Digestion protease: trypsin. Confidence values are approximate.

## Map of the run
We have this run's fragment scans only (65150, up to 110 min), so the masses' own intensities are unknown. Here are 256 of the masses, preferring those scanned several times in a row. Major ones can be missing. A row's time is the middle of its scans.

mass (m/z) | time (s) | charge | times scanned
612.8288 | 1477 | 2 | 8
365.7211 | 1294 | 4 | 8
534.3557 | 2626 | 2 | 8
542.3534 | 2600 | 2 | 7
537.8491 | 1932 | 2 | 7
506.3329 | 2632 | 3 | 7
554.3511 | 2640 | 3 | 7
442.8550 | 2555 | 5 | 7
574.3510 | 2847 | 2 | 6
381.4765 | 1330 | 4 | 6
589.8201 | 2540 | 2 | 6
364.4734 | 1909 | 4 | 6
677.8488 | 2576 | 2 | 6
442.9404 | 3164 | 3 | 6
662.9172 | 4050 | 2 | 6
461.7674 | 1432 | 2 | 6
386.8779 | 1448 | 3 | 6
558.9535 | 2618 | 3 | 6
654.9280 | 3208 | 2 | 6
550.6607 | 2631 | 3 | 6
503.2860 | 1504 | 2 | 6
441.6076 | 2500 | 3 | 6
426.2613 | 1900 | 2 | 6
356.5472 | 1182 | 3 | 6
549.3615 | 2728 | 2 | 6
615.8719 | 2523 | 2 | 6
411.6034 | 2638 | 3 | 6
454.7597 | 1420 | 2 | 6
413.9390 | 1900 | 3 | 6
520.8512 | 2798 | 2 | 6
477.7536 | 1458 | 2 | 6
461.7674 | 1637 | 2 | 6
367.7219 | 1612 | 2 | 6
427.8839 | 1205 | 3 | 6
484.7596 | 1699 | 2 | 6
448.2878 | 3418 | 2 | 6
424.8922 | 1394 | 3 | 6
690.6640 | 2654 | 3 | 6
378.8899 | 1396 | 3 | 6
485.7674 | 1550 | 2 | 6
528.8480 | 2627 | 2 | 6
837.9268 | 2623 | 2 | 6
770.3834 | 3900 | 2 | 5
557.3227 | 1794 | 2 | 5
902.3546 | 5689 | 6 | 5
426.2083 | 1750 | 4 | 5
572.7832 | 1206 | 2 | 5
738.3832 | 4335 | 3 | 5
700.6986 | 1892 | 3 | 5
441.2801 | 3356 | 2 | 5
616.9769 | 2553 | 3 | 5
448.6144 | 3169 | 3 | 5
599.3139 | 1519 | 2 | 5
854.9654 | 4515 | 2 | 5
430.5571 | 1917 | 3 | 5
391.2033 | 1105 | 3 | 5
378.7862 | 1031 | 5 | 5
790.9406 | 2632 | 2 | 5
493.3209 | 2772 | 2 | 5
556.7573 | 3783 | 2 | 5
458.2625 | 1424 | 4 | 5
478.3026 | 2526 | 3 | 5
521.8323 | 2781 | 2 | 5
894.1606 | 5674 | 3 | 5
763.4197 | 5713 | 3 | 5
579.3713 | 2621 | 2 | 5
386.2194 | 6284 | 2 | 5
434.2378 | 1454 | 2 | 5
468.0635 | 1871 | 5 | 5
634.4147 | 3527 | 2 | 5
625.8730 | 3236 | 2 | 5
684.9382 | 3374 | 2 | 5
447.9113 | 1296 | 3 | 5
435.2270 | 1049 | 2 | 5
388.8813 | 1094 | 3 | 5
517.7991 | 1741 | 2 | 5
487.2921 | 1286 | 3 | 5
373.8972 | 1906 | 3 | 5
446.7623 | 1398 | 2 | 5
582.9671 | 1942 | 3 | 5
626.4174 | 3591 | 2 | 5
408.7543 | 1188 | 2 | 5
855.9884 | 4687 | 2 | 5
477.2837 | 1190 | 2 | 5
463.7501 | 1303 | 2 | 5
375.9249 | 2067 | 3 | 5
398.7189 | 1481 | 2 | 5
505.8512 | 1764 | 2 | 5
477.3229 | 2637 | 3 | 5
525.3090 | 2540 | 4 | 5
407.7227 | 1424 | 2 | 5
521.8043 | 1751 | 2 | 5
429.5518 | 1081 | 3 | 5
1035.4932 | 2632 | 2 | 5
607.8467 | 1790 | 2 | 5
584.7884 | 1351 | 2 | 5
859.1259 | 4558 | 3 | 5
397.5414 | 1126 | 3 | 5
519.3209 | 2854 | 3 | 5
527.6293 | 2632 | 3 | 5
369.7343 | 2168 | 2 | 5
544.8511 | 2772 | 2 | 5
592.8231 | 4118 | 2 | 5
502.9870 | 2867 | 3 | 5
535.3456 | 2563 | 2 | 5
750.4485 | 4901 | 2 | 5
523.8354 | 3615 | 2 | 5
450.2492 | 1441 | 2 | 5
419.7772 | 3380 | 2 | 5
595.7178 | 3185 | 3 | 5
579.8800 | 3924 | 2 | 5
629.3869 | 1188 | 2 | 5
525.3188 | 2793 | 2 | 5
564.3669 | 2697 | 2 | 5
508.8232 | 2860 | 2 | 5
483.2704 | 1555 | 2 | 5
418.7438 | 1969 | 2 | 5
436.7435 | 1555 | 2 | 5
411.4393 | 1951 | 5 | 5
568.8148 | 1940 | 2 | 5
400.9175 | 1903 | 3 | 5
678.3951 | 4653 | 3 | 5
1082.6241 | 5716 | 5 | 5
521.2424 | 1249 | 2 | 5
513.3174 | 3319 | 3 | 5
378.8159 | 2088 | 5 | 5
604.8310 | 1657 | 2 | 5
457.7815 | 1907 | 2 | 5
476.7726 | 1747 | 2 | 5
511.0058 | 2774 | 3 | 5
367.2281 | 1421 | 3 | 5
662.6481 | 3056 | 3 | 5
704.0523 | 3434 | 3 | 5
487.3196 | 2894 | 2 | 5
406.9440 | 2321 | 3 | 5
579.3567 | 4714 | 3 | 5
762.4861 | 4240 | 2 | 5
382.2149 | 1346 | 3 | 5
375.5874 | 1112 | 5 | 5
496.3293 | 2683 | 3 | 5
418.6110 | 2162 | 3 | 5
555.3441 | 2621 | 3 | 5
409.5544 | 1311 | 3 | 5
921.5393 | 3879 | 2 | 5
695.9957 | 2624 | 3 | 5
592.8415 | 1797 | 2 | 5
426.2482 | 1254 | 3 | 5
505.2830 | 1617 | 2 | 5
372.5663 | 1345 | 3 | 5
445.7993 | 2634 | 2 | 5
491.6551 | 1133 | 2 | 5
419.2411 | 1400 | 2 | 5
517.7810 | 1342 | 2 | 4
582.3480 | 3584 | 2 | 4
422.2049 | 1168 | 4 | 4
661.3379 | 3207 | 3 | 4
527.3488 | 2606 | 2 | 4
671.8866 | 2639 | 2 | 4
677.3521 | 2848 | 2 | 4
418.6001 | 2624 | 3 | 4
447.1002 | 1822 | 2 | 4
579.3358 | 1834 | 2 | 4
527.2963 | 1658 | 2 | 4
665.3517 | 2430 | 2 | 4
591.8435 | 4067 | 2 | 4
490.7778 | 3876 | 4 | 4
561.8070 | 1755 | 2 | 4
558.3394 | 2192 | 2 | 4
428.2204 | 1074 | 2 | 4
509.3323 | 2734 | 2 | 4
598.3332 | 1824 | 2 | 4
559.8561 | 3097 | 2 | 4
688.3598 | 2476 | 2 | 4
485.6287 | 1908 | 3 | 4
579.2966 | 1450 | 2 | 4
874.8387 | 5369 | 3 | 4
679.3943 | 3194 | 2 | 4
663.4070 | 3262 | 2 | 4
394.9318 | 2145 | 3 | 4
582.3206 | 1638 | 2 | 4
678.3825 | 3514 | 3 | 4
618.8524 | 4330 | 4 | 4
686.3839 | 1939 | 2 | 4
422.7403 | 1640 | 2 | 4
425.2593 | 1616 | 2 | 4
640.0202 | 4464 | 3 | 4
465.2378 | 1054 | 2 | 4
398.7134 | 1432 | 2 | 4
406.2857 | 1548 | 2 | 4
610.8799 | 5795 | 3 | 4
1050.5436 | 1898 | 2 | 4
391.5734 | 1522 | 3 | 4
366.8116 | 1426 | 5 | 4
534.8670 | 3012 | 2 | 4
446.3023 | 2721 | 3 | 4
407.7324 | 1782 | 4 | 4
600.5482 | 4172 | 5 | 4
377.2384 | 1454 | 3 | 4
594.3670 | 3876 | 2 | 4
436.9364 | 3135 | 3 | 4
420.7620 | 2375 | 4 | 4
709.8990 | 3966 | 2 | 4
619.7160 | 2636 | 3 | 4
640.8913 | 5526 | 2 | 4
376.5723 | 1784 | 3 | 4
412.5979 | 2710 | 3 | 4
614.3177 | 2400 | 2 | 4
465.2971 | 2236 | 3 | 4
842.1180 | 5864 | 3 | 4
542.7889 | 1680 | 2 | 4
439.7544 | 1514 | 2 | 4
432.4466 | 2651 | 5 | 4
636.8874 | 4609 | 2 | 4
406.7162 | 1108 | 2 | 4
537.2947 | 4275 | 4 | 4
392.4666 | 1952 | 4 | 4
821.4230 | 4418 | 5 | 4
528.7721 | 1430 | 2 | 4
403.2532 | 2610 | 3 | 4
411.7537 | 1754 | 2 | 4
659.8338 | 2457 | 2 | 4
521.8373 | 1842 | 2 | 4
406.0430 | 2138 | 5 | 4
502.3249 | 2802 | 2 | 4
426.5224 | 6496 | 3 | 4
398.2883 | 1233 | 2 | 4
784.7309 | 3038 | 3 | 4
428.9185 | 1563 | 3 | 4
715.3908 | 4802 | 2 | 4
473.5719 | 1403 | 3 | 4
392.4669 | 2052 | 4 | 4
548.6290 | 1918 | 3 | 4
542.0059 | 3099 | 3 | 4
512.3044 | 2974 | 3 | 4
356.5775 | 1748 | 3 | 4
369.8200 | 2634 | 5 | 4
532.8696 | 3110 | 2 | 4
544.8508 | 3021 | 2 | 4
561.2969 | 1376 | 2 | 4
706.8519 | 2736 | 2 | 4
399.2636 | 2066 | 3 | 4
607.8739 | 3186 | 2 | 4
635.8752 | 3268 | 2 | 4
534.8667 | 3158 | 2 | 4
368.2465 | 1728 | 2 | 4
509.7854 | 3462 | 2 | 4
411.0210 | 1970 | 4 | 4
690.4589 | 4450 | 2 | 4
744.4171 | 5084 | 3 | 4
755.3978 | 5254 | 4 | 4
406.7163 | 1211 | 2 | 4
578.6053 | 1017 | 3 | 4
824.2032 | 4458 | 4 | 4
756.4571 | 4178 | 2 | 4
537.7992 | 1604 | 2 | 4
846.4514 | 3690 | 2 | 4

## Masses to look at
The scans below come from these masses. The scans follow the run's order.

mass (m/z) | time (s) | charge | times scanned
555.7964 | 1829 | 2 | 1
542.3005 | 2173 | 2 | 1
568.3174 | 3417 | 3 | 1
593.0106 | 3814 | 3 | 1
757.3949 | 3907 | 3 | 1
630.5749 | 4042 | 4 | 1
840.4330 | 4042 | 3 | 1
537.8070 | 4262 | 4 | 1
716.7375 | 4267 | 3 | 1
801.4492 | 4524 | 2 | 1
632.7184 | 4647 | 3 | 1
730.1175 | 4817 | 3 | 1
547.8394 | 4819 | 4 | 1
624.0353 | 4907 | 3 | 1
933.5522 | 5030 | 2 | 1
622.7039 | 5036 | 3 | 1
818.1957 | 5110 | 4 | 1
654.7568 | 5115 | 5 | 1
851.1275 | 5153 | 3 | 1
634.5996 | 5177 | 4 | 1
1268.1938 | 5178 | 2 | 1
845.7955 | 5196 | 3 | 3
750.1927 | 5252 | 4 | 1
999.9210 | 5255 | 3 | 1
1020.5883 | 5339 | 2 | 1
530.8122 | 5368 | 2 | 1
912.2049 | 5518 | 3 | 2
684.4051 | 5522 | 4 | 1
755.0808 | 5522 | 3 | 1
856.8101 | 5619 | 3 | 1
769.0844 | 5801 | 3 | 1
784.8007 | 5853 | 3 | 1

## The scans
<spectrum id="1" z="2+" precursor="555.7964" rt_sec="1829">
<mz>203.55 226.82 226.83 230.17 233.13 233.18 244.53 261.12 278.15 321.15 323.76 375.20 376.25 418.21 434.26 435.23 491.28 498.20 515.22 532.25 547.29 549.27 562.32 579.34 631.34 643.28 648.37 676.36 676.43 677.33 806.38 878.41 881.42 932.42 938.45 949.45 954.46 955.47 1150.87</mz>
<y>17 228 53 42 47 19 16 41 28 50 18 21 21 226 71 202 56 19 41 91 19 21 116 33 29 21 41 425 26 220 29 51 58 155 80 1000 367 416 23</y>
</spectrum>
Peaks accounted for:
- y3 +PYR, 435.23
- y4 +N, 549.27
- y6 +GA, 677.33
- b1 +[TMTpro]-Q[Deamidated], 434.26
- b2 +G, 491.28
- b3 +A, 562.32
- b4 +N, 676.36
- y2-NH3, 321.15
- y3-NH3, 418.21
- y4-NH3, 532.25
- a4, 648.37
Putative peptide: [TMTpro]-Q[Deamidated]GANPYR
ID confidence: fairly confident

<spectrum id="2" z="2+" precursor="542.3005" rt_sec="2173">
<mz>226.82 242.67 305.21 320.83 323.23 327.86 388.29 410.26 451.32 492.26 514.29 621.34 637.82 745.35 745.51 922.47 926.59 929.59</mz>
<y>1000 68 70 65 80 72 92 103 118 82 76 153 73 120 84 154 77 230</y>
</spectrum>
Peaks accounted for: -
Putative peptide: none found

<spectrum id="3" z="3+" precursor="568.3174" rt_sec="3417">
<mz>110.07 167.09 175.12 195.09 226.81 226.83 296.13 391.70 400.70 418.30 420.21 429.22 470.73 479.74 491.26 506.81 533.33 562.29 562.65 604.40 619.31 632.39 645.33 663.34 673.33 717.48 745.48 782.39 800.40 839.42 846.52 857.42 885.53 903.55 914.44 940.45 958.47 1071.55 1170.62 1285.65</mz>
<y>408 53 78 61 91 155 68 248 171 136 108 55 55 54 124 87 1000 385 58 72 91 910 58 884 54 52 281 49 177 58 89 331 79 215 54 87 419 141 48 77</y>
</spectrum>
Peaks accounted for:
- y1 +R, 175.12
- y4 +TNT, 491.26
- y5 +A, 562.29
- y6 +T, 663.34
- y7 +H, 800.40
- y7(2+), 400.70
- y8 +G, 857.42
- y8(2+), 429.22
- y9 +T, 958.47
- y9(2+), 479.74
- y10 +L, 1071.55
- y11 +V, 1170.62
- y12 +D, 1285.65
- b1 +[TMTpro]-L, 418.30
- b2 +D, 533.33
- b3 +V, 632.39
- b4 +L, 745.48
- b5 +T, 846.52
- b6 +G, 903.55
- y6-H2O, 645.33
- y7-H2O, 782.39
- y7-H2O(2+), 391.70
- y8-H2O, 839.42
- y8-H2O(2+), 420.21
- y9-H2O, 940.45
- y9-H2O(2+), 470.73
- b6-H2O, 885.53
- a3, 604.40
- a4, 717.48
- precursor-NH3(3+), 562.65
- int GH-CO, 167.09
- int GH, 195.09
- int TGH, 296.13
- Imm-H, 110.07
Putative peptide: [TMTpro]-LDVLTGHTATNTR
ID confidence: confident

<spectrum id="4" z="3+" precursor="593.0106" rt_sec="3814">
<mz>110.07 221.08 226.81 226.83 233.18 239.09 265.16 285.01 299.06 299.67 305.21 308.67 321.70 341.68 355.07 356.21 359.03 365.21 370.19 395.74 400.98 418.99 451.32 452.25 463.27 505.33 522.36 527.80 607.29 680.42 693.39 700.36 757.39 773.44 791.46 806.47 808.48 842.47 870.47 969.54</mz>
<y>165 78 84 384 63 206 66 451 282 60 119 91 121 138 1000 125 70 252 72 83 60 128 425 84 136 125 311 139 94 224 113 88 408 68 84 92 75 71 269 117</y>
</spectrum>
Peaks accounted for:
- y1 +K[TMTpro], 451.32
- y2 +A, 522.36
- y4 +GT, 680.42
- y5 +Q, 808.48
- b1 +[TMTpro]-M[Oxidation], 452.25
- b3 +FT, 700.36
- b4 +G, 757.39
- b5 +I, 870.47
- b6 +V, 969.54
- y2-NH3, 505.33
- y5-NH3, 791.46
- y5-H2O(2+), 395.74
- b4-CH4SO, 693.39
- b5-CH4SO, 806.47
- a5, 842.47
- whole tag, 305.21
Putative peptide: [TMTpro]-M[Oxidation]FTGIVQGTAK[TMTpro]
ID confidence: confident

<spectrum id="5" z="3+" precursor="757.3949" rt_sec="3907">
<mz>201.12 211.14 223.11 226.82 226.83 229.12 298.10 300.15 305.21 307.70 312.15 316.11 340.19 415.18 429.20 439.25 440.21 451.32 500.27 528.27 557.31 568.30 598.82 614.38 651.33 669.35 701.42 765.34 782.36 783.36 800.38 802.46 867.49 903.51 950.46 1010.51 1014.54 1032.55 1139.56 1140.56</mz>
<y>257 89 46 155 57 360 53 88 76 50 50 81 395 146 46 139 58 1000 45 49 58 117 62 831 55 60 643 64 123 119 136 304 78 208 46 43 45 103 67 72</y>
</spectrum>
Peaks accounted for:
- y1 +K[TMTpro], 451.32
- y2 +Y, 614.38
- y2(2+), 307.70
- y3 +S, 701.42
- y4 +T, 802.46
- y5 +T, 903.51
- y6 +E, 1032.55
- b2 +VE, 229.12
- b3 +A, 300.15
- b4 +D, 415.18
- b5 +L, 528.27
- b8 +NGT, 800.38
- b10 +PI, 1010.51
- b11 +E, 1139.56
- y6-H2O, 1014.54
- y7-H2O(2+), 557.31
- b8-H2O, 782.36
- b8-NH3, 783.36
- a2, 201.12
- a5, 500.27
- int PI, 211.14
- int EAD-H2O, 298.10
- int EAD, 316.11
- int PIE, 340.19
- int EADL, 429.20
- int PIEV, 439.25
- int PIEVE, 568.30
- int PIEVET, 669.35
- whole tag, 305.21
- b11 iso1, 1140.56
Putative peptide: VEADLNGTPIEVETTSYK[TMTpro]
ID confidence: confident

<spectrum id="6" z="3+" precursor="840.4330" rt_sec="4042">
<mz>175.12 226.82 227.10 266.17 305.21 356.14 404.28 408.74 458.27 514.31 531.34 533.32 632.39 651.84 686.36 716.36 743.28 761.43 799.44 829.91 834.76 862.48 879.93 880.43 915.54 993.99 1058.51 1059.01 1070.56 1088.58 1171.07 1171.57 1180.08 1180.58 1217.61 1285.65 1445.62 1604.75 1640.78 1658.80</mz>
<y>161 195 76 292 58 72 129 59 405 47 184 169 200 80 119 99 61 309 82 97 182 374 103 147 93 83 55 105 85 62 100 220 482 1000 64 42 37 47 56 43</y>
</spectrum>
Peaks accounted for:
- y1 +R, 175.12
- y4 +LSR, 531.34
- y4(2+), 266.17
- y7(2+) +IGD, 408.74
- y8 +V, 915.54
- y8(2+), 458.27
- y12(2+), 651.84
- y13(2+) +E, 716.36
- y16(2+) +TPE, 879.93
- y18(2+) +VE, 993.99
- y19(2+) +E, 1058.51
- b1 +[TMTpro]-V, 404.28
- b2 +E, 533.32
- b3 +V, 632.39
- b4 +E, 761.43
- b5 +T, 862.48
- b7 +PE, 1088.58
- b8 +E, 1217.61
- b12, 1604.75
- y4-NH3, 514.31
- y6-NH3, 686.36
- y7-NH3, 799.44
- y12-NH3, 1285.65
- y15-NH3, 1640.78
- b7-H2O, 1070.56
- precursor-NH3(3+), 834.76
- int PE, 227.10
- int PEE, 356.14
- whole tag, 305.21
- y16(2+) iso1, 880.43
- y19(2+) iso1, 1059.01
Putative peptide: [TMTpro]-VEVETPEENTGDVIGDLSRR
ID confidence: confident

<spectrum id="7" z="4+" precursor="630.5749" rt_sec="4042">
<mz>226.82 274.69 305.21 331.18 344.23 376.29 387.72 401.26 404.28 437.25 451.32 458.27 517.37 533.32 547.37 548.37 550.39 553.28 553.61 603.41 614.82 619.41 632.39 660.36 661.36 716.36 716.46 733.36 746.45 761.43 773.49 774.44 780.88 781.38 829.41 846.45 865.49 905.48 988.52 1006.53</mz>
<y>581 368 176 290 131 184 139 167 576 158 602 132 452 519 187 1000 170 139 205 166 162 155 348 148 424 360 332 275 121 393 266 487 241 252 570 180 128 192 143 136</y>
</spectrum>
Same neutral mass as scan 6, in a different charge state and at about the same time. Recurring here: scan 6's b1, b2, b3, b4, y8(2+) and y13(2+).
Peaks accounted for:
- y8(2+), 458.27
- y13(2+), 716.36
- y14(2+) +E, 780.88
- y15(2+) +P, 829.41
- y15(3+), 553.28
- b1 +[TMTpro]-V, 404.28
- b2 +E, 533.32
- b3 +V, 632.39
- b4 +E, 761.43
- a1, 376.29
- whole tag, 305.21
- y15(3+) iso1, 553.61
- y14(2+) iso1, 781.38
Putative peptide: [TMTpro]-VEVETPEENTGDVIGDLSRR
ID confidence: fairly confident
Likely also present: [TMTpro]-ANNGLMTLGPAPK[TMTpro] [z=3] - y1 451.32, y2 548.37, y3 619.41, b4 661.36, y4 716.46, b5 774.44, b6 905.48, b7 1006.53

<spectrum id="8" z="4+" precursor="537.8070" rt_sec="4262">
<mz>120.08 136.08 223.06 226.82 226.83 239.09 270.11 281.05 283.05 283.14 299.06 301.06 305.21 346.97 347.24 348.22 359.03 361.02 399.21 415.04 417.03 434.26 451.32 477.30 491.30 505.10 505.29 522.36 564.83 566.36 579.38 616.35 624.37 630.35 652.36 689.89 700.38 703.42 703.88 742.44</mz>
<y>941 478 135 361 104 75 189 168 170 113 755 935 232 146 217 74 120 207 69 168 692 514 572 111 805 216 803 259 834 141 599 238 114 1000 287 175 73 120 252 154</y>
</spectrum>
Peaks accounted for:
- y1 +K[TMTpro], 451.32
- y2 +A, 522.36
- y3 +G, 579.38
- y4 +Y, 742.44
- b1 +[TMTpro]-E, 434.26
- b3(2+) +K[TMTpro]D, 491.30
- b4(2+) +F, 564.83
- b5(2+) +M, 630.35
- b6(2+) +F, 703.88
- Imm-F, 120.08
- Imm-Y, 136.08
- whole tag, 305.21
Putative peptide: [TMTpro]-EK[TMTpro]DFMFYGAK[TMTpro]
ID confidence: confident

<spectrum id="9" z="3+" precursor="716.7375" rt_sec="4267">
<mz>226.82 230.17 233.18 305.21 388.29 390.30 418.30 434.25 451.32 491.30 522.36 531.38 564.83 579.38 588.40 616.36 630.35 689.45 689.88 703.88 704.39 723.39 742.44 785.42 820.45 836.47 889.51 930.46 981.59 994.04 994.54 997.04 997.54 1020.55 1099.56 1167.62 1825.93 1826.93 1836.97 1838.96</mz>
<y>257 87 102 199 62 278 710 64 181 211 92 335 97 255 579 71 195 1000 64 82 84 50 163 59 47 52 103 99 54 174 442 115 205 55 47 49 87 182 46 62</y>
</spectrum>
Same neutral mass as scan 8, at another charge and at about the same time. Shared peaks include that scan's b3(2+), b4(2+), b5(2+), b6(2+), y1, y2, y3 and y4.
Peaks accounted for:
- y1 +K[TMTpro], 451.32
- y2 +A, 522.36
- y3 +G, 579.38
- y4 +Y, 742.44
- y5 +F, 889.51
- y6 +M, 1020.55
- y7 +F, 1167.62
- b1 +[TMTpro]-E, 434.25
- b3 +K[TMTpro]D, 981.59
- b3(2+), 491.30
- b4(2+) +F, 564.83
- b5(2+) +M, 630.35
- b6(2+) +F, 703.88
- b7(2+) +Y, 785.42
- whole tag, 305.21
- b6(2+) iso1, 704.39
Putative peptide: [TMTpro]-EK[TMTpro]DFMFYGAK[TMTpro]
ID confidence: confident

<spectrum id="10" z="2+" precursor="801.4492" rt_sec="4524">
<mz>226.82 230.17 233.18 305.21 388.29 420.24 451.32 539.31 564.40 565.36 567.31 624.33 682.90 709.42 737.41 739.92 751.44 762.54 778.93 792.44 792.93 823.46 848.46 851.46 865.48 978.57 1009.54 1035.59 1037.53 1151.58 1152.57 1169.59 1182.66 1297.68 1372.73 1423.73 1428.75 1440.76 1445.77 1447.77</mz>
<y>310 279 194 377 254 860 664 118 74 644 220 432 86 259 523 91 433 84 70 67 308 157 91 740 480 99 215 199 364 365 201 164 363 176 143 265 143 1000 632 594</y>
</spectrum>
Peaks accounted for:
- y1 +K[TMTpro], 451.32
- y2 +N, 565.36
- y3 +W, 751.44
- y4 +N, 865.48
- y5 +L, 978.57
- y6 +G, 1035.59
- y7 +F, 1182.66
- b1 +[TMTpro]-D, 420.24
- b2 +F, 567.31
- b3 +G, 624.33
- b4 +L, 737.41
- b5 +N, 851.46
- b6 +W, 1037.53
- b7 +N, 1151.58
- y4-NH3, 848.46
- a2, 539.31
- a4, 709.42
- a5, 823.46
- a6, 1009.54
- precursor-H2O(2+), 792.44
- precursor-NH3(2+), 792.93
- whole tag, 305.21
Putative peptide: [TMTpro]-DFGLNWNK[TMTpro]
ID confidence: confident

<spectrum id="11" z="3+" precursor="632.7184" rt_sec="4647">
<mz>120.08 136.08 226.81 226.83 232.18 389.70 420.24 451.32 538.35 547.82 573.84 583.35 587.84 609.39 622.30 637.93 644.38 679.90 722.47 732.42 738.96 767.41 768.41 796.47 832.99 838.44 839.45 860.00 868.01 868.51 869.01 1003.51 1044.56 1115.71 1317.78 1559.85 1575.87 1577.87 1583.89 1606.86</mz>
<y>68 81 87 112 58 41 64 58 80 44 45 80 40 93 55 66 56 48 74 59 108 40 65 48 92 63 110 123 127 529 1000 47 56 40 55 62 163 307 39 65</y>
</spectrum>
Peaks accounted for:
- y1 +K[TMTpro], 451.32
- y2 +S, 538.35
- y3 +A, 609.39
- y4 +L, 722.47
- y9(2+), 637.93
- y11(2+) +SD, 738.96
- b1 +[TMTpro]-D, 420.24
- b3 +SD, 622.30
- b4(2+) +R, 389.70
- b8(2+), 587.84
- b9(2+) +L, 644.38
- b10(2+) +A, 679.90
- b7-NH3, 1044.56
Putative peptide: [TMTpro]-DSDRILGILASK[TMTpro]
ID confidence: confident

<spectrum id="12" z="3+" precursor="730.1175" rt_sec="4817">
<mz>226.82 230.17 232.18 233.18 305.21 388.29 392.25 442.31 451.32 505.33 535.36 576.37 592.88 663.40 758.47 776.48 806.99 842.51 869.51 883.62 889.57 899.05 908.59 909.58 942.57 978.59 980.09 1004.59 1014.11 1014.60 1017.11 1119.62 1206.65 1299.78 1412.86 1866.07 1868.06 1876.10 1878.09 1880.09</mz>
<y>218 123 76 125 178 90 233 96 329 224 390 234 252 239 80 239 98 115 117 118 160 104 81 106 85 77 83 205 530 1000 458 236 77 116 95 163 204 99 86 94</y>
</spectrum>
Peaks accounted for:
- y1 +K[TMTpro], 451.32
- y2 +K[TMTpro], 883.62
- y2(2+), 442.31
- y4(2+) +SV, 535.36
- y5(2+) +D, 592.88
- y6 +D, 1299.78
- y7 +I, 1412.86
- y9(2+) +SL, 806.99
- y10(2+) +A, 842.51
- y11(2+) +I, 899.05
- b1 +[TMTpro]-S, 392.25
- b2 +I, 505.33
- b3 +A, 576.37
- b4 +S, 663.40
- b5 +L, 776.48
- b6 +I, 889.57
- b7 +D, 1004.59
- b8 +D, 1119.62
- b9 +S, 1206.65
- b11(2+) +VK[TMTpro], 869.51
- b5-H2O, 758.47
- whole tag, 305.21
Putative peptide: [TMTpro]-SIASLIDDSVK[TMTpro]K[TMTpro]
ID confidence: confident

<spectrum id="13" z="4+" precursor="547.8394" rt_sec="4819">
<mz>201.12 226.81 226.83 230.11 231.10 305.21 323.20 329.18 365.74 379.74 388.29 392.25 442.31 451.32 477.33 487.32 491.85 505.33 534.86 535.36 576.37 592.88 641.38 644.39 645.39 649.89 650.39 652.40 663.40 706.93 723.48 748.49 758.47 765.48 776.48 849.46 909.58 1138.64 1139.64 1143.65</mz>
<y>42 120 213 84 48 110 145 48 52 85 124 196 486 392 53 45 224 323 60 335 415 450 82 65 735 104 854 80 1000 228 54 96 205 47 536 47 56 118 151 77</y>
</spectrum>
The same neutral mass as scan 12, in a different charge state and at about the same time. Shared peaks include that scan's b2, b3, b4, b5, y1, y2(2+), y4(2+) and y5(2+).
Peaks accounted for:
- y1 +K[TMTpro], 451.32
- y2(2+) +K[TMTpro], 442.31
- y3(2+) +V, 491.85
- y4(2+) +S, 535.36
- y5(2+) +D, 592.88
- y6(2+) +D, 650.39
- y7(2+) +I, 706.93
- b1 +[TMTpro]-S, 392.25
- b2 +I, 505.33
- b3 +A, 576.37
- b4 +S, 663.40
- b5 +L, 776.48
- y6-H2O(2+), 641.38
- b2-H2O, 487.32
- b4-H2O, 645.39
- b5-H2O, 758.47
- a2, 477.33
- a5, 748.49
- int SL, 201.12
- whole tag, 305.21
Putative peptide: [TMTpro]-SIASLIDDSVK[TMTpro]K[TMTpro]
ID confidence: confident

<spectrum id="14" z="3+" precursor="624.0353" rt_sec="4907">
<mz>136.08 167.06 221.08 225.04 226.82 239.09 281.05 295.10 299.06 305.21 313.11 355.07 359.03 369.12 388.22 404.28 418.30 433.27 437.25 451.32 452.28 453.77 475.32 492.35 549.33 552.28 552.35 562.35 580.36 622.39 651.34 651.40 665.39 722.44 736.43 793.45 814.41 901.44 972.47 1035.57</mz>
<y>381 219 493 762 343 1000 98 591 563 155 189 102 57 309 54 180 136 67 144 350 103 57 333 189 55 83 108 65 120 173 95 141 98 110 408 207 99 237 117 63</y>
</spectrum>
Peaks accounted for:
- y1 +K[TMTpro], 451.32
- y2 +E, 580.36
- y3 +A, 651.40
- y4 +A, 722.44
- b1 +[TMTpro]-I, 418.30
- b2 +G, 475.32
- b3 +W[Trp->Kynurenin], 665.39
- b4 +Q, 793.45
- b6 +LE, 1035.57
- y2-H2O, 562.35
- whole tag, 305.21
Putative peptide: [TMTpro]-IGW[Trp->Kynurenin]QLELAAEK[TMTpro]
ID confidence: fairly confident

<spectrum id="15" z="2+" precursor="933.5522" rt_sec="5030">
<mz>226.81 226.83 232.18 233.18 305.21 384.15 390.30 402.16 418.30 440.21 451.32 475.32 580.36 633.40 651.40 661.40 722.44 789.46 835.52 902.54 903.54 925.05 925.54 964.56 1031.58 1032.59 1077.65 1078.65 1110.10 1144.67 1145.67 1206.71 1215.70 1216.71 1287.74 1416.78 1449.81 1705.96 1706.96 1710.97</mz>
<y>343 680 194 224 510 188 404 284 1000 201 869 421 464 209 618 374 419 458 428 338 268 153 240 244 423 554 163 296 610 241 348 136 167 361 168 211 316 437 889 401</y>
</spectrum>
Relative to scan 14, this peptide measures about 3.99 Da lighter. Recurring here: scan 14's b1, b2, y1, y2, y3 and y4. Moved by the same mass: that scan's b3 to 661.40, b4 to 789.46, b6 to 1031.58.
Peaks accounted for:
- y1 +K[TMTpro], 451.32
- y2 +E, 580.36
- y3 +A, 651.40
- y4 +A, 722.44
- y5 +L, 835.52
- y6 +E, 964.56
- y7 +L, 1077.65
- b1 +[TMTpro]-I, 418.30
- b2 +G, 475.32
- b3 +W, 661.40
- b4 +Q, 789.46
- b5 +L, 902.54
- b6 +E, 1031.58
- b7 +L, 1144.67
- b8 +A, 1215.70
- a1, 390.30
- a3, 633.40
- whole tag, 305.21
Putative peptide: [TMTpro]-IGWQLELAAEK[TMTpro]
ID confidence: confident

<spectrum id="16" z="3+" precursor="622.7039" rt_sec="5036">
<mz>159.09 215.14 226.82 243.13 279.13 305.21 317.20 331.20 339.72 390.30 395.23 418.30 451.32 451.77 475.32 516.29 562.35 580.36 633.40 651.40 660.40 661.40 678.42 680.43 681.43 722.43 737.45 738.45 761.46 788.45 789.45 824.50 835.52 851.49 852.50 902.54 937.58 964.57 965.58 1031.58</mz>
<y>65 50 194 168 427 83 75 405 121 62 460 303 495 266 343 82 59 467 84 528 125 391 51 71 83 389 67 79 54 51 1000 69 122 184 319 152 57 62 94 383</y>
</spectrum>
The same neutral mass as scan 15, at another charge and at about the same time. The peaks in common include scan 15's b5, b6, y1, y2, y3, y4, y5 and y6.
Peaks accounted for:
- y1 +K[TMTpro], 451.32
- y2 +E, 580.36
- y3 +A, 651.40
- y4 +A, 722.43
- y5 +L, 835.52
- y6 +E, 964.57
- b1 +[TMTpro]-I, 418.30
- b2 +G, 475.32
- b3 +W, 661.40
- b4 +Q, 789.45
- b5 +L, 902.54
- b6 +E, 1031.58
- y2-H2O, 562.35
- a1, 390.30
- a3, 633.40
- a4, 761.46
- int LE-CO, 215.14
- int LE, 243.13
- Imm-W, 159.09
- whole tag, 305.21
Putative peptide: [TMTpro]-IGWQLELAAEK[TMTpro]
ID confidence: confident

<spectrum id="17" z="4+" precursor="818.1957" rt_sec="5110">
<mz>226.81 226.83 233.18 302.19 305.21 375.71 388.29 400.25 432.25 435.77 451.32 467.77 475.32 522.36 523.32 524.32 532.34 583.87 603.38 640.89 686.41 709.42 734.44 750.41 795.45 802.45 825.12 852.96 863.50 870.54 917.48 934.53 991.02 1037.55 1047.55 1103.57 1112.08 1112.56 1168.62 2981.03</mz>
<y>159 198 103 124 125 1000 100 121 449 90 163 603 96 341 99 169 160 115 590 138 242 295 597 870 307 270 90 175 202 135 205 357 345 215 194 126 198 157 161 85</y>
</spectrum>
Peaks accounted for:
- y1 +K[TMTpro], 451.32
- y2 +A, 522.36
- y4 +PD, 734.44
- y5(2+) +K[TMTpro], 583.87
- y6(2+) +N, 640.89
- y7(2+) +H, 709.42
- y9(2+) +GD, 795.45
- y10(2+) +D, 852.96
- y11(2+) +E, 917.48
- y12(2+) +F, 991.02
- y13(2+) +L, 1047.55
- y14(2+) +E, 1112.08
- y15(2+) +I, 1168.62
- b2 +[TMTpro]-GL, 475.32
- b3 +G, 532.34
- b4 +A, 603.38
- b5 +M[Oxidation], 750.41
- b6 +I, 863.50
- b7 +A, 934.53
- y14-NH3(2+), 1103.57
- b5-CH4SO, 686.41
- b7-CH4SO, 870.54
- whole tag, 305.21
Putative peptide: [TMTpro]-GLGAM[Oxidation]IAIELFEDGDHNK[TMTpro]PDAK[TMTpro]
ID confidence: confident

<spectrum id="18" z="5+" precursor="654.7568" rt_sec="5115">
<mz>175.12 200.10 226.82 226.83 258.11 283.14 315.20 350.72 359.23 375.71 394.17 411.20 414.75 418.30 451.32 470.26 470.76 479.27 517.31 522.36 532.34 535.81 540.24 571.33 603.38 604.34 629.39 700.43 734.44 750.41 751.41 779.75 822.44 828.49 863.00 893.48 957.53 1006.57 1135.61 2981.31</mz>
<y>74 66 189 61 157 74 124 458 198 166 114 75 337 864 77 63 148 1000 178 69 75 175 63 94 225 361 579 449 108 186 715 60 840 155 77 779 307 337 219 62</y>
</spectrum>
The same neutral mass as scan 17, at another charge and at about the same time. Shared peaks include that scan's b3, b4, b5, y1, y2 and y4.
Peaks accounted for:
- y1 +K[TMTpro], 451.32
- y2 +A, 522.36
- y4 +PD, 734.44
- b3 +[TMTpro]-GLG, 532.34
- b4 +A, 603.38
- b5 +M[Oxidation], 750.41
Putative peptide: [TMTpro]-GLGAM[Oxidation]IAIELFEDGDHNK[TMTpro]PDAK[TMTpro]
ID confidence: fairly confident
Likely also present: [TMTpro]-LPNAQELAAFSTQLR [z=3] - y1 175.12, y4 517.31, y5 604.34, b3 629.39, b4 700.43, y6 751.41, y7 822.44, b5 828.49, y8 893.48, b6 957.53, y9 1006.57, y10 1135.61

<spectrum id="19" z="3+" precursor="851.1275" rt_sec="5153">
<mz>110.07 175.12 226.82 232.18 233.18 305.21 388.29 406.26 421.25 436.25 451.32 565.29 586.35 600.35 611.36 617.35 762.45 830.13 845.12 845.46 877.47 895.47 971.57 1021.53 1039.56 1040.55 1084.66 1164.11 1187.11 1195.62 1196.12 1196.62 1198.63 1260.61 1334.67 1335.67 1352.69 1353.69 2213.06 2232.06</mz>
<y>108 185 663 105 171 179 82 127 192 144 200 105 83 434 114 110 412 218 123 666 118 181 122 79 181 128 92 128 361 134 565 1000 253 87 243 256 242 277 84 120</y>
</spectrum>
Peaks accounted for:
- y1 +R, 175.12
- y3 +FV, 421.25
- y6 +VLE, 762.45
- y7 +D, 877.47
- y11, 1352.69
- b1 +[TMTpro]-M, 436.25
- b2 +E, 565.29
- b5(2+) +TTK[TMTpro], 600.35
- b10(2+), 895.47
- y11-H2O, 1334.67
- precursor-H2O(3+), 845.12
- precursor-NH3(3+), 845.46
- whole tag, 305.21
- y11-H2O iso1, 1335.67
- y11 iso1, 1353.69
Putative peptide: [TMTpro]-METTK[TMTpro]P[Oxidation]SFQDVLEFVR
ID confidence: doubtful

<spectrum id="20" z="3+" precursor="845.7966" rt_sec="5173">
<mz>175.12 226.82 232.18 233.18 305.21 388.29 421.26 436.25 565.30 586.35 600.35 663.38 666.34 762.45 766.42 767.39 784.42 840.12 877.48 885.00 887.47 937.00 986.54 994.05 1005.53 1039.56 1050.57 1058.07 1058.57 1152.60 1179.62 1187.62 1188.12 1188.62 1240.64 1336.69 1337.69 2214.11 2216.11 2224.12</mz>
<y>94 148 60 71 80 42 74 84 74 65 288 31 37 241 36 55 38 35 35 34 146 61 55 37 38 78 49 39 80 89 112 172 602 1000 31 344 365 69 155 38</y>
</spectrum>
Peaks accounted for:
- y1 +R, 175.12
- y3 +FV, 421.26
- y5 +LE, 663.38
- y6 +V, 762.45
- y7 +D, 877.48
- y8 +Q, 1005.53
- y9 +F, 1152.60
- y11 +PS, 1336.69
- y12(2+) +K[TMTpro], 885.00
- y15(2+) +ETT, 1050.57
- b1 +[TMTpro]-M, 436.25
- b2 +E, 565.30
- b3 +T, 666.34
- b4 +T, 767.39
- b5(2+) +K[TMTpro], 600.35
- b10(2+), 887.47
- b11(2+) +V, 937.00
- b13(2+) +LE, 1058.07
- precursor-NH3(3+), 840.12
- whole tag, 305.21
- b13(2+) iso1, 1058.57
- y11 iso1, 1337.69
Putative peptide: [TMTpro]-METTK[TMTpro]PSFQDVLEFVR
ID confidence: confident

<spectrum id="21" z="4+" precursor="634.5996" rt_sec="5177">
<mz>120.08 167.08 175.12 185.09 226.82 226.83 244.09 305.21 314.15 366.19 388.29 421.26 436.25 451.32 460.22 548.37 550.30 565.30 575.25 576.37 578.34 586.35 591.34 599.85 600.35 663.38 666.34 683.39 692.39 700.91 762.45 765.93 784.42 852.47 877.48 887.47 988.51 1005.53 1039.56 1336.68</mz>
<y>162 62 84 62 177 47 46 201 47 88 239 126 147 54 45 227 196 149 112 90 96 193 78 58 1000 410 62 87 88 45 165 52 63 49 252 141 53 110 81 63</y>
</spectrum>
The same neutral mass as scan 20, in a different charge state and at about the same time. Recurring here: that scan's b10(2+), y1, y3, y5, y6, y7, y8 and y11.
Peaks accounted for:
- y1 +R, 175.12
- y3 +FV, 421.26
- y4 +E, 550.30
- y5 +L, 663.38
- y6 +V, 762.45
- y7 +D, 877.48
- y8 +Q, 1005.53
- y11 +PSF, 1336.68
- b1 +[TMTpro]-M, 436.25
- b2 +E, 565.30
- b3 +T, 666.34
- b5(2+) +TK[TMTpro], 600.35
- b7(2+) +PS, 692.39
- b8(2+) +F, 765.93
- b10(2+) +QD, 887.47
- y8-NH3, 988.51
- b5-H2O(2+), 591.34
- b7-H2O(2+), 683.39
- int PS-H2O, 167.08
- int PS, 185.09
- int QD, 244.09
- int PSFQ, 460.22
- int PSFQD, 575.25
- Imm-F, 120.08
- whole tag, 305.21
Putative peptide: [TMTpro]-METTK[TMTpro]PSFQDVLEFVR
ID confidence: confident

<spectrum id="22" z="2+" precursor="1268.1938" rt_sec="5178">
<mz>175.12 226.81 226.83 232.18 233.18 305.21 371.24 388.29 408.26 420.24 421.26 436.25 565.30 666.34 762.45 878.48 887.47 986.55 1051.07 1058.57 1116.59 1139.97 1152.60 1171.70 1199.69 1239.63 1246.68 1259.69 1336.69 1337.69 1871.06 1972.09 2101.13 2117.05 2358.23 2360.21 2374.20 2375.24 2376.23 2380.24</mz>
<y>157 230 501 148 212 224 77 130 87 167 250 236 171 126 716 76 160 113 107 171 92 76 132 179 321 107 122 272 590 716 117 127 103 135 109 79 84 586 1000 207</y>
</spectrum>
Same neutral mass as scan 21, in a different charge state and at about the same time. The peaks in common include scan 21's b1, b2, b3, b10(2+), y1, y3, y6 and y11.
Peaks accounted for:
- y1 +R, 175.12
- y3 +FV, 421.26
- y6 +VLE, 762.45
- y9 +FQD, 1152.60
- y10 +S, 1239.63
- y11 +P, 1336.69
- b1 +[TMTpro]-M, 436.25
- b2 +E, 565.30
- b3 +T, 666.34
- b5 +TK[TMTpro], 1199.69
- b10(2+), 887.47
- a1, 408.26
- a5, 1171.70
- precursor-NH3(2+), 1259.69
- whole tag, 305.21
- y11 iso1, 1337.69
Putative peptide: [TMTpro]-METTK[TMTpro]PSFQDVLEFVR
ID confidence: confident

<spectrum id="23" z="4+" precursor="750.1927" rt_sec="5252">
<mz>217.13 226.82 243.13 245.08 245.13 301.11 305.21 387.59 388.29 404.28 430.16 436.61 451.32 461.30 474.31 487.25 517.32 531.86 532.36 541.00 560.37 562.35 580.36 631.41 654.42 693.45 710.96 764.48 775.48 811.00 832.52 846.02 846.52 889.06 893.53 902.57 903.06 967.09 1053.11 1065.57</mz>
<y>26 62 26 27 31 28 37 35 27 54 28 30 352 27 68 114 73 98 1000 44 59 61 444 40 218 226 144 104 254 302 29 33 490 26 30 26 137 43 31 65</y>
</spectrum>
Peaks accounted for:
- y1 +K[TMTpro], 451.32
- y2 +E, 580.36
- y3 +L, 693.45
- y4 +A, 764.48
- y5 +E, 893.53
- y7 +GD, 1065.57
- b1 +[TMTpro]-V, 404.28
- b2 +G, 461.30
- b3 +V, 560.37
- b4 +A, 631.41
- b5(2+) +K[TMTpro], 532.36
- b7(2+) +PF, 654.42
- b8(2+) +L, 710.96
- b9(2+) +E, 775.48
- b10(2+) +A, 811.00
- b11(2+) +A, 846.52
- b12(2+) +L, 903.06
- b13(2+) +Q, 967.09
- b15(2+) +GD, 1053.11
- y2-H2O, 562.35
- int PF-CO, 217.13
- int LE, 243.13
- int DE, 245.08
- int PF, 245.13
- int QGD, 301.11
- int QGDE, 430.16
- int PFLE, 487.25
- whole tag, 305.21
Putative peptide: [TMTpro]-VGVAK[TMTpro]PFLEAALQGDEALEK[TMTpro]
ID confidence: confident

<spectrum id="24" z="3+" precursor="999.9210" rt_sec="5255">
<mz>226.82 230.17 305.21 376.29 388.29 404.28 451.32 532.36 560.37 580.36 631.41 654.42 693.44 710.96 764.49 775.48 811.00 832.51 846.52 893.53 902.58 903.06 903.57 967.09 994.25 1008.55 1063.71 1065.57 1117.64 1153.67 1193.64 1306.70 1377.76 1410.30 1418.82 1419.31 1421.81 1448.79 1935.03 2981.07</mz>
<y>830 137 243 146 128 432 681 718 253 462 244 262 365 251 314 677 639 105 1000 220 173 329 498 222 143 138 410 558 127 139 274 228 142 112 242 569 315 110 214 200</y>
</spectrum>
Same neutral mass as scan 23, in a different charge state and at about the same time. Shared peaks include that scan's b12(2+), b13(2+), y1, y2, y3, y4, y5 and y7.
Peaks accounted for:
- y1 +K[TMTpro], 451.32
- y2 +E, 580.36
- y3 +L, 693.44
- y4 +A, 764.49
- y5 +E, 893.53
- y6 +D, 1008.55
- y7 +G, 1065.57
- y8 +Q, 1193.64
- y10 +AL, 1377.76
- y11 +A, 1448.79
- y15, 1935.03
- b1 +[TMTpro]-V, 404.28
- b3 +GV, 560.37
- b4 +A, 631.41
- b5 +K[TMTpro], 1063.71
- b5(2+), 532.36
- b7(2+) +PF, 654.42
- b8(2+) +L, 710.96
- b9(2+) +E, 775.48
- b10(2+) +A, 811.00
- b11(2+) +A, 846.52
- b12(2+) +L, 903.06
- b13(2+) +Q, 967.09
- b16(2+) +GDE, 1117.64
- a1, 376.29
- whole tag, 305.21
- b12(2+) iso1, 903.57
Putative peptide: [TMTpro]-VGVAK[TMTpro]PFLEAALQGDEALEK[TMTpro]
ID confidence: confident

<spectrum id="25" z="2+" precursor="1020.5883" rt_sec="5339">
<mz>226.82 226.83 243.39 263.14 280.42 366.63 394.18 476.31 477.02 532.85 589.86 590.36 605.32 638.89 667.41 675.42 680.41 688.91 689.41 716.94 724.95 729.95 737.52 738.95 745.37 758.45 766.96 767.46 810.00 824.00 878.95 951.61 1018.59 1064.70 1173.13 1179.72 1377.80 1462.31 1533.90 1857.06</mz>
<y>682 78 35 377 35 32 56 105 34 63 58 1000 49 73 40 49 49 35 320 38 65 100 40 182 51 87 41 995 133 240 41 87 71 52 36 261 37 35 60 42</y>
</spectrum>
Peaks accounted for:
- y2 +PF, 263.14
- y3 +M, 394.18
- b1 +[TMTpro]-K[TMTpro], 737.52
- b3 +VD, 951.61
- b4 +I, 1064.70
- b5 +D, 1179.72
- b6(2+) +P, 638.89
- b7 +T, 1377.80
- b7(2+), 689.41
- b8(2+) +V, 738.95
- b9 +G, 1533.90
- b9(2+), 767.46
- b10(2+) +L, 824.00
- b7-H2O(2+), 680.41
- b8-H2O(2+), 729.95
- b9-H2O(2+), 758.45
- b12-H2O, 1857.06
Putative peptide: [TMTpro]-K[TMTpro]VDIDPTVGLMPF
ID confidence: confident

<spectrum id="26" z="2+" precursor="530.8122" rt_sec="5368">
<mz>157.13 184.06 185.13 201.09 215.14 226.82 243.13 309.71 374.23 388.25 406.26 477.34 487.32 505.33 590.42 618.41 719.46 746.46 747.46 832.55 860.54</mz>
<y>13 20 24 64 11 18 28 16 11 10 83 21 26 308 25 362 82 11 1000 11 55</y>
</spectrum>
Peaks accounted for: -
Putative peptide: unknown

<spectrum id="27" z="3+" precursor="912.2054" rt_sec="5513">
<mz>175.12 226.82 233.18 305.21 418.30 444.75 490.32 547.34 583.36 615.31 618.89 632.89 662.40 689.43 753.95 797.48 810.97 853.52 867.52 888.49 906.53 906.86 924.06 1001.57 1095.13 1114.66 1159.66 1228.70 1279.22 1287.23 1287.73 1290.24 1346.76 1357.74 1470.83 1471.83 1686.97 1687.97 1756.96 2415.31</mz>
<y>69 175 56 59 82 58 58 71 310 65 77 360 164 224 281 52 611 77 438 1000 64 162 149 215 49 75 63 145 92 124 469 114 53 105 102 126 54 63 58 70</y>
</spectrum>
Peaks accounted for:
- y1 +R, 175.12
- y6, 662.40
- y8 +PE, 888.49
- y8(2+), 444.75
- y9 +I, 1001.57
- y10 +L, 1114.66
- y11 +N, 1228.70
- y12 +E, 1357.74
- y13 +L, 1470.83
- b1 +[TMTpro]-L, 418.30
- b2 +E, 547.34
- b3(2+) +K[TMTpro], 490.32
- b5(2+) +GE, 583.36
- b6(2+) +V, 632.89
- b7(2+) +L, 689.43
- b8(2+) +E, 753.95
- b9(2+) +N, 810.97
- b10(2+) +L, 867.52
- b11(2+) +I, 924.06
- precursor-NH3(3+), 906.53
- int PEAFAV, 615.31
- whole tag, 305.21
- precursor-NH3(3+) iso1, 906.86
- y13 iso1, 1471.83
Putative peptide: [TMTpro]-LEK[TMTpro]GEVLENLIPEAFAVVR
ID confidence: confident

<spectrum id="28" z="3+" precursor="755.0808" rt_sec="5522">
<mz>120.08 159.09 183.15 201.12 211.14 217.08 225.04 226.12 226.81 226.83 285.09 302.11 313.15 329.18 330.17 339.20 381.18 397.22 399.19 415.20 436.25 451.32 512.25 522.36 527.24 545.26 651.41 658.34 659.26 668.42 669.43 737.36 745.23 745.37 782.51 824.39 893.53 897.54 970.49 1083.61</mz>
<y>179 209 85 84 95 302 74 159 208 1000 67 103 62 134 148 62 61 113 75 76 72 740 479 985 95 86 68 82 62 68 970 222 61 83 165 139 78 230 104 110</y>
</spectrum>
Peaks accounted for:
- y1 +K[TMTpro], 451.32
- y2 +A, 522.36
- y3 +F, 669.43
- y4 +I, 782.51
- y5 +D, 897.54
- y6 +W, 1083.61
- b2 +SE, 217.08
- b3 +L, 330.17
- b5 +SQ, 545.26
- b6 +L, 658.34
- b7 +S, 745.37
- b9 +PQ, 970.49
- b4-H2O, 399.19
- b5-H2O, 527.24
- int PL-CO, 183.15
- int LS, 201.12
- int PL, 211.14
- int PQ, 226.12
- int WD, 302.11
- int SPQ, 313.15
- int LSQ, 329.18
- int QPL, 339.20
- int PLW, 397.22
- int LWD, 415.20
- int PQPL, 436.25
- int PLWD, 512.25
- int PQPLWD, 737.36
- Imm-F, 120.08
- Imm-W, 159.09
Putative peptide: SELSQLSPQPLWDIFAK[TMTpro]
ID confidence: confident

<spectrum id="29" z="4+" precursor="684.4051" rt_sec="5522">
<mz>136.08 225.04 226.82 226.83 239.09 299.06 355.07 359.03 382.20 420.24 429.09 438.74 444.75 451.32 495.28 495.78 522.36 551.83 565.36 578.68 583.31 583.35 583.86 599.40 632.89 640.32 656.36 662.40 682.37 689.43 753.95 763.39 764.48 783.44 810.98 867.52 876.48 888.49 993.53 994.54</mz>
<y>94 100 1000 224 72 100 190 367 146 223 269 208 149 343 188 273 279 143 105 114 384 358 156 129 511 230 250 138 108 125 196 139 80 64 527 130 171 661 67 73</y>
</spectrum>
The same neutral mass as scan 27, in a different charge state and at about the same time. Shared peaks include that scan's b6(2+), b7(2+), b8(2+), b9(2+), b10(2+), y6, y8 and y8(2+).
Peaks accounted for:
- y6, 662.40
- y8 +PE, 888.49
- y8(2+), 444.75
- b6(2+), 632.89
- b7(2+) +L, 689.43
- b8(2+) +E, 753.95
- b9(2+) +N, 810.98
- b10(2+) +L, 867.52
Putative peptide: [TMTpro]-LEK[TMTpro]GEVLENLIPEAFAVVR
ID confidence: fairly confident

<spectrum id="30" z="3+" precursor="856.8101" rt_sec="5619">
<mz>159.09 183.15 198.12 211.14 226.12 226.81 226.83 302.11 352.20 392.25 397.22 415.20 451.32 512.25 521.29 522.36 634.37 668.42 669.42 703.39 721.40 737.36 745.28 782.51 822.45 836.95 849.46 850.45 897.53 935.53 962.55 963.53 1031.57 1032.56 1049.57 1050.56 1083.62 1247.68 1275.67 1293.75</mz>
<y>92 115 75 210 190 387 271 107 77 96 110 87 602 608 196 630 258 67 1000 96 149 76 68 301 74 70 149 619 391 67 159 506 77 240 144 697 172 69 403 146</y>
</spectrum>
Relative to scan 28, this peptide measures about 305.19 Da heavier. The peaks in common include that scan's y1, y2, y3, y4, y5 and y6. Moved by the same mass: scan 28's b5 to 850.45, b6 to 963.53, b7 to 1050.56, b9 to 1275.67.
Peaks accounted for:
- y1 +K[TMTpro], 451.32
- y2 +A, 522.36
- y3 +F, 669.42
- y4 +I, 782.51
- y5 +D, 897.53
- y6 +W, 1083.62
- y8 +PL, 1293.75
- b1 +[TMTpro]-S, 392.25
- b2 +E, 521.29
- b3 +L, 634.37
- b4 +S, 721.40
- b5 +Q[Deamidated], 850.45
- b6 +L, 963.53
- b7 +S, 1050.56
- b9 +PQ, 1275.67
- b4-H2O, 703.39
- b7-H2O, 1032.56
- a5, 822.45
- a6, 935.53
- a9, 1247.68
- int PL-CO, 183.15
- int PQ-CO, 198.12
- int PL, 211.14
- int PQ, 226.12
- int WD, 302.11
- int PLW, 397.22
- int LWD, 415.20
- int PLWD, 512.25
- int PQPLWD, 737.36
- Imm-W, 159.09
Putative peptide: [TMTpro]-SELSQ[Deamidated]LSPQPLWDIFAK[TMTpro]
ID confidence: leaning
Alternative assignments: [TMTpro]-SELSQLSPQ[Deamidated]PLWDIFAK[TMTpro] - doubtful
The doubt is over which residue is modified.

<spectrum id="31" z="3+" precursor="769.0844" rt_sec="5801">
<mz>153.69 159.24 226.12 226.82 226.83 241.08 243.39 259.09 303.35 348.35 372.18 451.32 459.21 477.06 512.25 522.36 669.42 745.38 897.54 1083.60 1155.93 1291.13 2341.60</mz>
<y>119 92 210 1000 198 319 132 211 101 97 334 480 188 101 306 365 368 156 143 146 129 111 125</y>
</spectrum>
Compared with scan 28, this peptide measures about 42.01 Da heavier. The peaks in common include that scan's y1, y2, y3, y5 and y6. Moved by the same mass: scan 28's b2 to 259.09, b3 to 372.18.
Peaks accounted for:
- y1 +K[TMTpro], 451.32
- y2 +A, 522.36
- y3 +F, 669.42
- y5 +DI, 897.54
- y6 +W, 1083.60
- b2 +[Acetyl]-SE, 259.09
- b3 +L, 372.18
- b4 +S, 459.21
- b2-H2O, 241.08
- int PQ, 226.12
- int PLWD, 512.25
Putative peptide: [Acetyl]-SELSQLSPQPLWDIFAK[TMTpro]
ID confidence: confident

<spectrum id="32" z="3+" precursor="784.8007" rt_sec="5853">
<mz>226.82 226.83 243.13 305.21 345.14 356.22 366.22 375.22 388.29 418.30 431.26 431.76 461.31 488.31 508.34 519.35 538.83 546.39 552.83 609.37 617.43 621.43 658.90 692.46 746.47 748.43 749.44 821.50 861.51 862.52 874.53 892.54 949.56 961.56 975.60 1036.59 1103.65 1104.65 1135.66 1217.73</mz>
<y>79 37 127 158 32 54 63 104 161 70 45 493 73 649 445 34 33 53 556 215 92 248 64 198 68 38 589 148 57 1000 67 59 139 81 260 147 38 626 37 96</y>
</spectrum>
Peaks accounted for:
- y2 +K[TMTpro]G, 508.34
- y3 +L, 621.43
- y4 +A, 692.46
- y5 +E, 821.50
- y6 +A, 892.54
- y7 +G, 949.56
- y8 +S, 1036.59
- y9 +V, 1135.66
- b1 +[TMTpro]-I, 418.30
- b2 +T, 519.35
- b4 +TE, 749.44
- b5 +L, 862.52
- b6 +I, 975.60
- b7 +E, 1104.65
- b8 +I, 1217.73
- y6-H2O, 874.53
- int EL, 243.13
- int SGAE, 345.14
- int ELI, 356.22
- int LK[TMTpro], 546.39
- int ALK[TMTpro], 617.43
- int EALK[TMTpro], 746.47
- whole tag, 305.21
Putative peptide: [TMTpro]-ITTELIEIVSGAEALK[TMTpro]G
ID confidence: confident

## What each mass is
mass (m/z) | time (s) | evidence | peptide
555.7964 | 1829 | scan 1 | [TMTpro]-Q[Deamidated]GANPYR
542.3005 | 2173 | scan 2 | unknown
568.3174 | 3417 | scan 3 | [TMTpro]-LDVLTGHTATNTR
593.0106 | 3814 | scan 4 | [TMTpro]-M[Oxidation]FTGIVQGTAK[TMTpro]
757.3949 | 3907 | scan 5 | VEADLNGTPIEVETTSYK[TMTpro]
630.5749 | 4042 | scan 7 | [TMTpro]-VEVETPEENTGDVIGDLSRR
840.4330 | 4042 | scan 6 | [TMTpro]-VEVETPEENTGDVIGDLSRR
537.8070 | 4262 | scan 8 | [TMTpro]-EK[TMTpro]DFMFYGAK[TMTpro]
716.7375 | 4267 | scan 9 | [TMTpro]-EK[TMTpro]DFMFYGAK[TMTpro]
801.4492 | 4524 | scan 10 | [TMTpro]-DFGLNWNK[TMTpro]
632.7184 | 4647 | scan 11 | [TMTpro]-DSDRILGILASK[TMTpro]
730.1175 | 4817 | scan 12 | [TMTpro]-SIASLIDDSVK[TMTpro]K[TMTpro]
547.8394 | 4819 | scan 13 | [TMTpro]-SIASLIDDSVK[TMTpro]K[TMTpro]
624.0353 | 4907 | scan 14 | [TMTpro]-IGW[Trp->Kynurenin]QLELAAEK[TMTpro]
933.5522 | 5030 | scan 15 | [TMTpro]-IGWQLELAAEK[TMTpro]
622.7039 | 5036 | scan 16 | [TMTpro]-IGWQLELAAEK[TMTpro]
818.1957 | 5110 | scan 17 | [TMTpro]-GLGAM[Oxidation]IAIELFEDGDHNK[TMTpro]PDAK[TMTpro]
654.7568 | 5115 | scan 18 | [TMTpro]-GLGAM[Oxidation]IAIELFEDGDHNK[TMTpro]PDAK[TMTpro]
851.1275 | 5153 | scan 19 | [TMTpro]-METTK[TMTpro]P[Oxidation]SFQDVLEFVR (only a guess)
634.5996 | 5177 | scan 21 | [TMTpro]-METTK[TMTpro]PSFQDVLEFVR
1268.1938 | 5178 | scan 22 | [TMTpro]-METTK[TMTpro]PSFQDVLEFVR
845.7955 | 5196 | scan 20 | [TMTpro]-METTK[TMTpro]PSFQDVLEFVR
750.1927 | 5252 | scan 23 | [TMTpro]-VGVAK[TMTpro]PFLEAALQGDEALEK[TMTpro]
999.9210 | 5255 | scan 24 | [TMTpro]-VGVAK[TMTpro]PFLEAALQGDEALEK[TMTpro]
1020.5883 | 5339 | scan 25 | [TMTpro]-K[TMTpro]VDIDPTVGLMPF
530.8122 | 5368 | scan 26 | unknown
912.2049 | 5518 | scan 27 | [TMTpro]-LEK[TMTpro]GEVLENLIPEAFAVVR
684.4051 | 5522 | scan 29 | [TMTpro]-LEK[TMTpro]GEVLENLIPEAFAVVR
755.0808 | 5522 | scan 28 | SELSQLSPQPLWDIFAK[TMTpro]
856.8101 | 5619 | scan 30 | [TMTpro]-SELSQ[Deamidated]LSPQPLWDIFAK[TMTpro] (site uncertain)
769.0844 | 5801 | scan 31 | [Acetyl]-SELSQLSPQPLWDIFAK[TMTpro]
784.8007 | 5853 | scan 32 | [TMTpro]-ITTELIEIVSGAEALK[TMTpro]G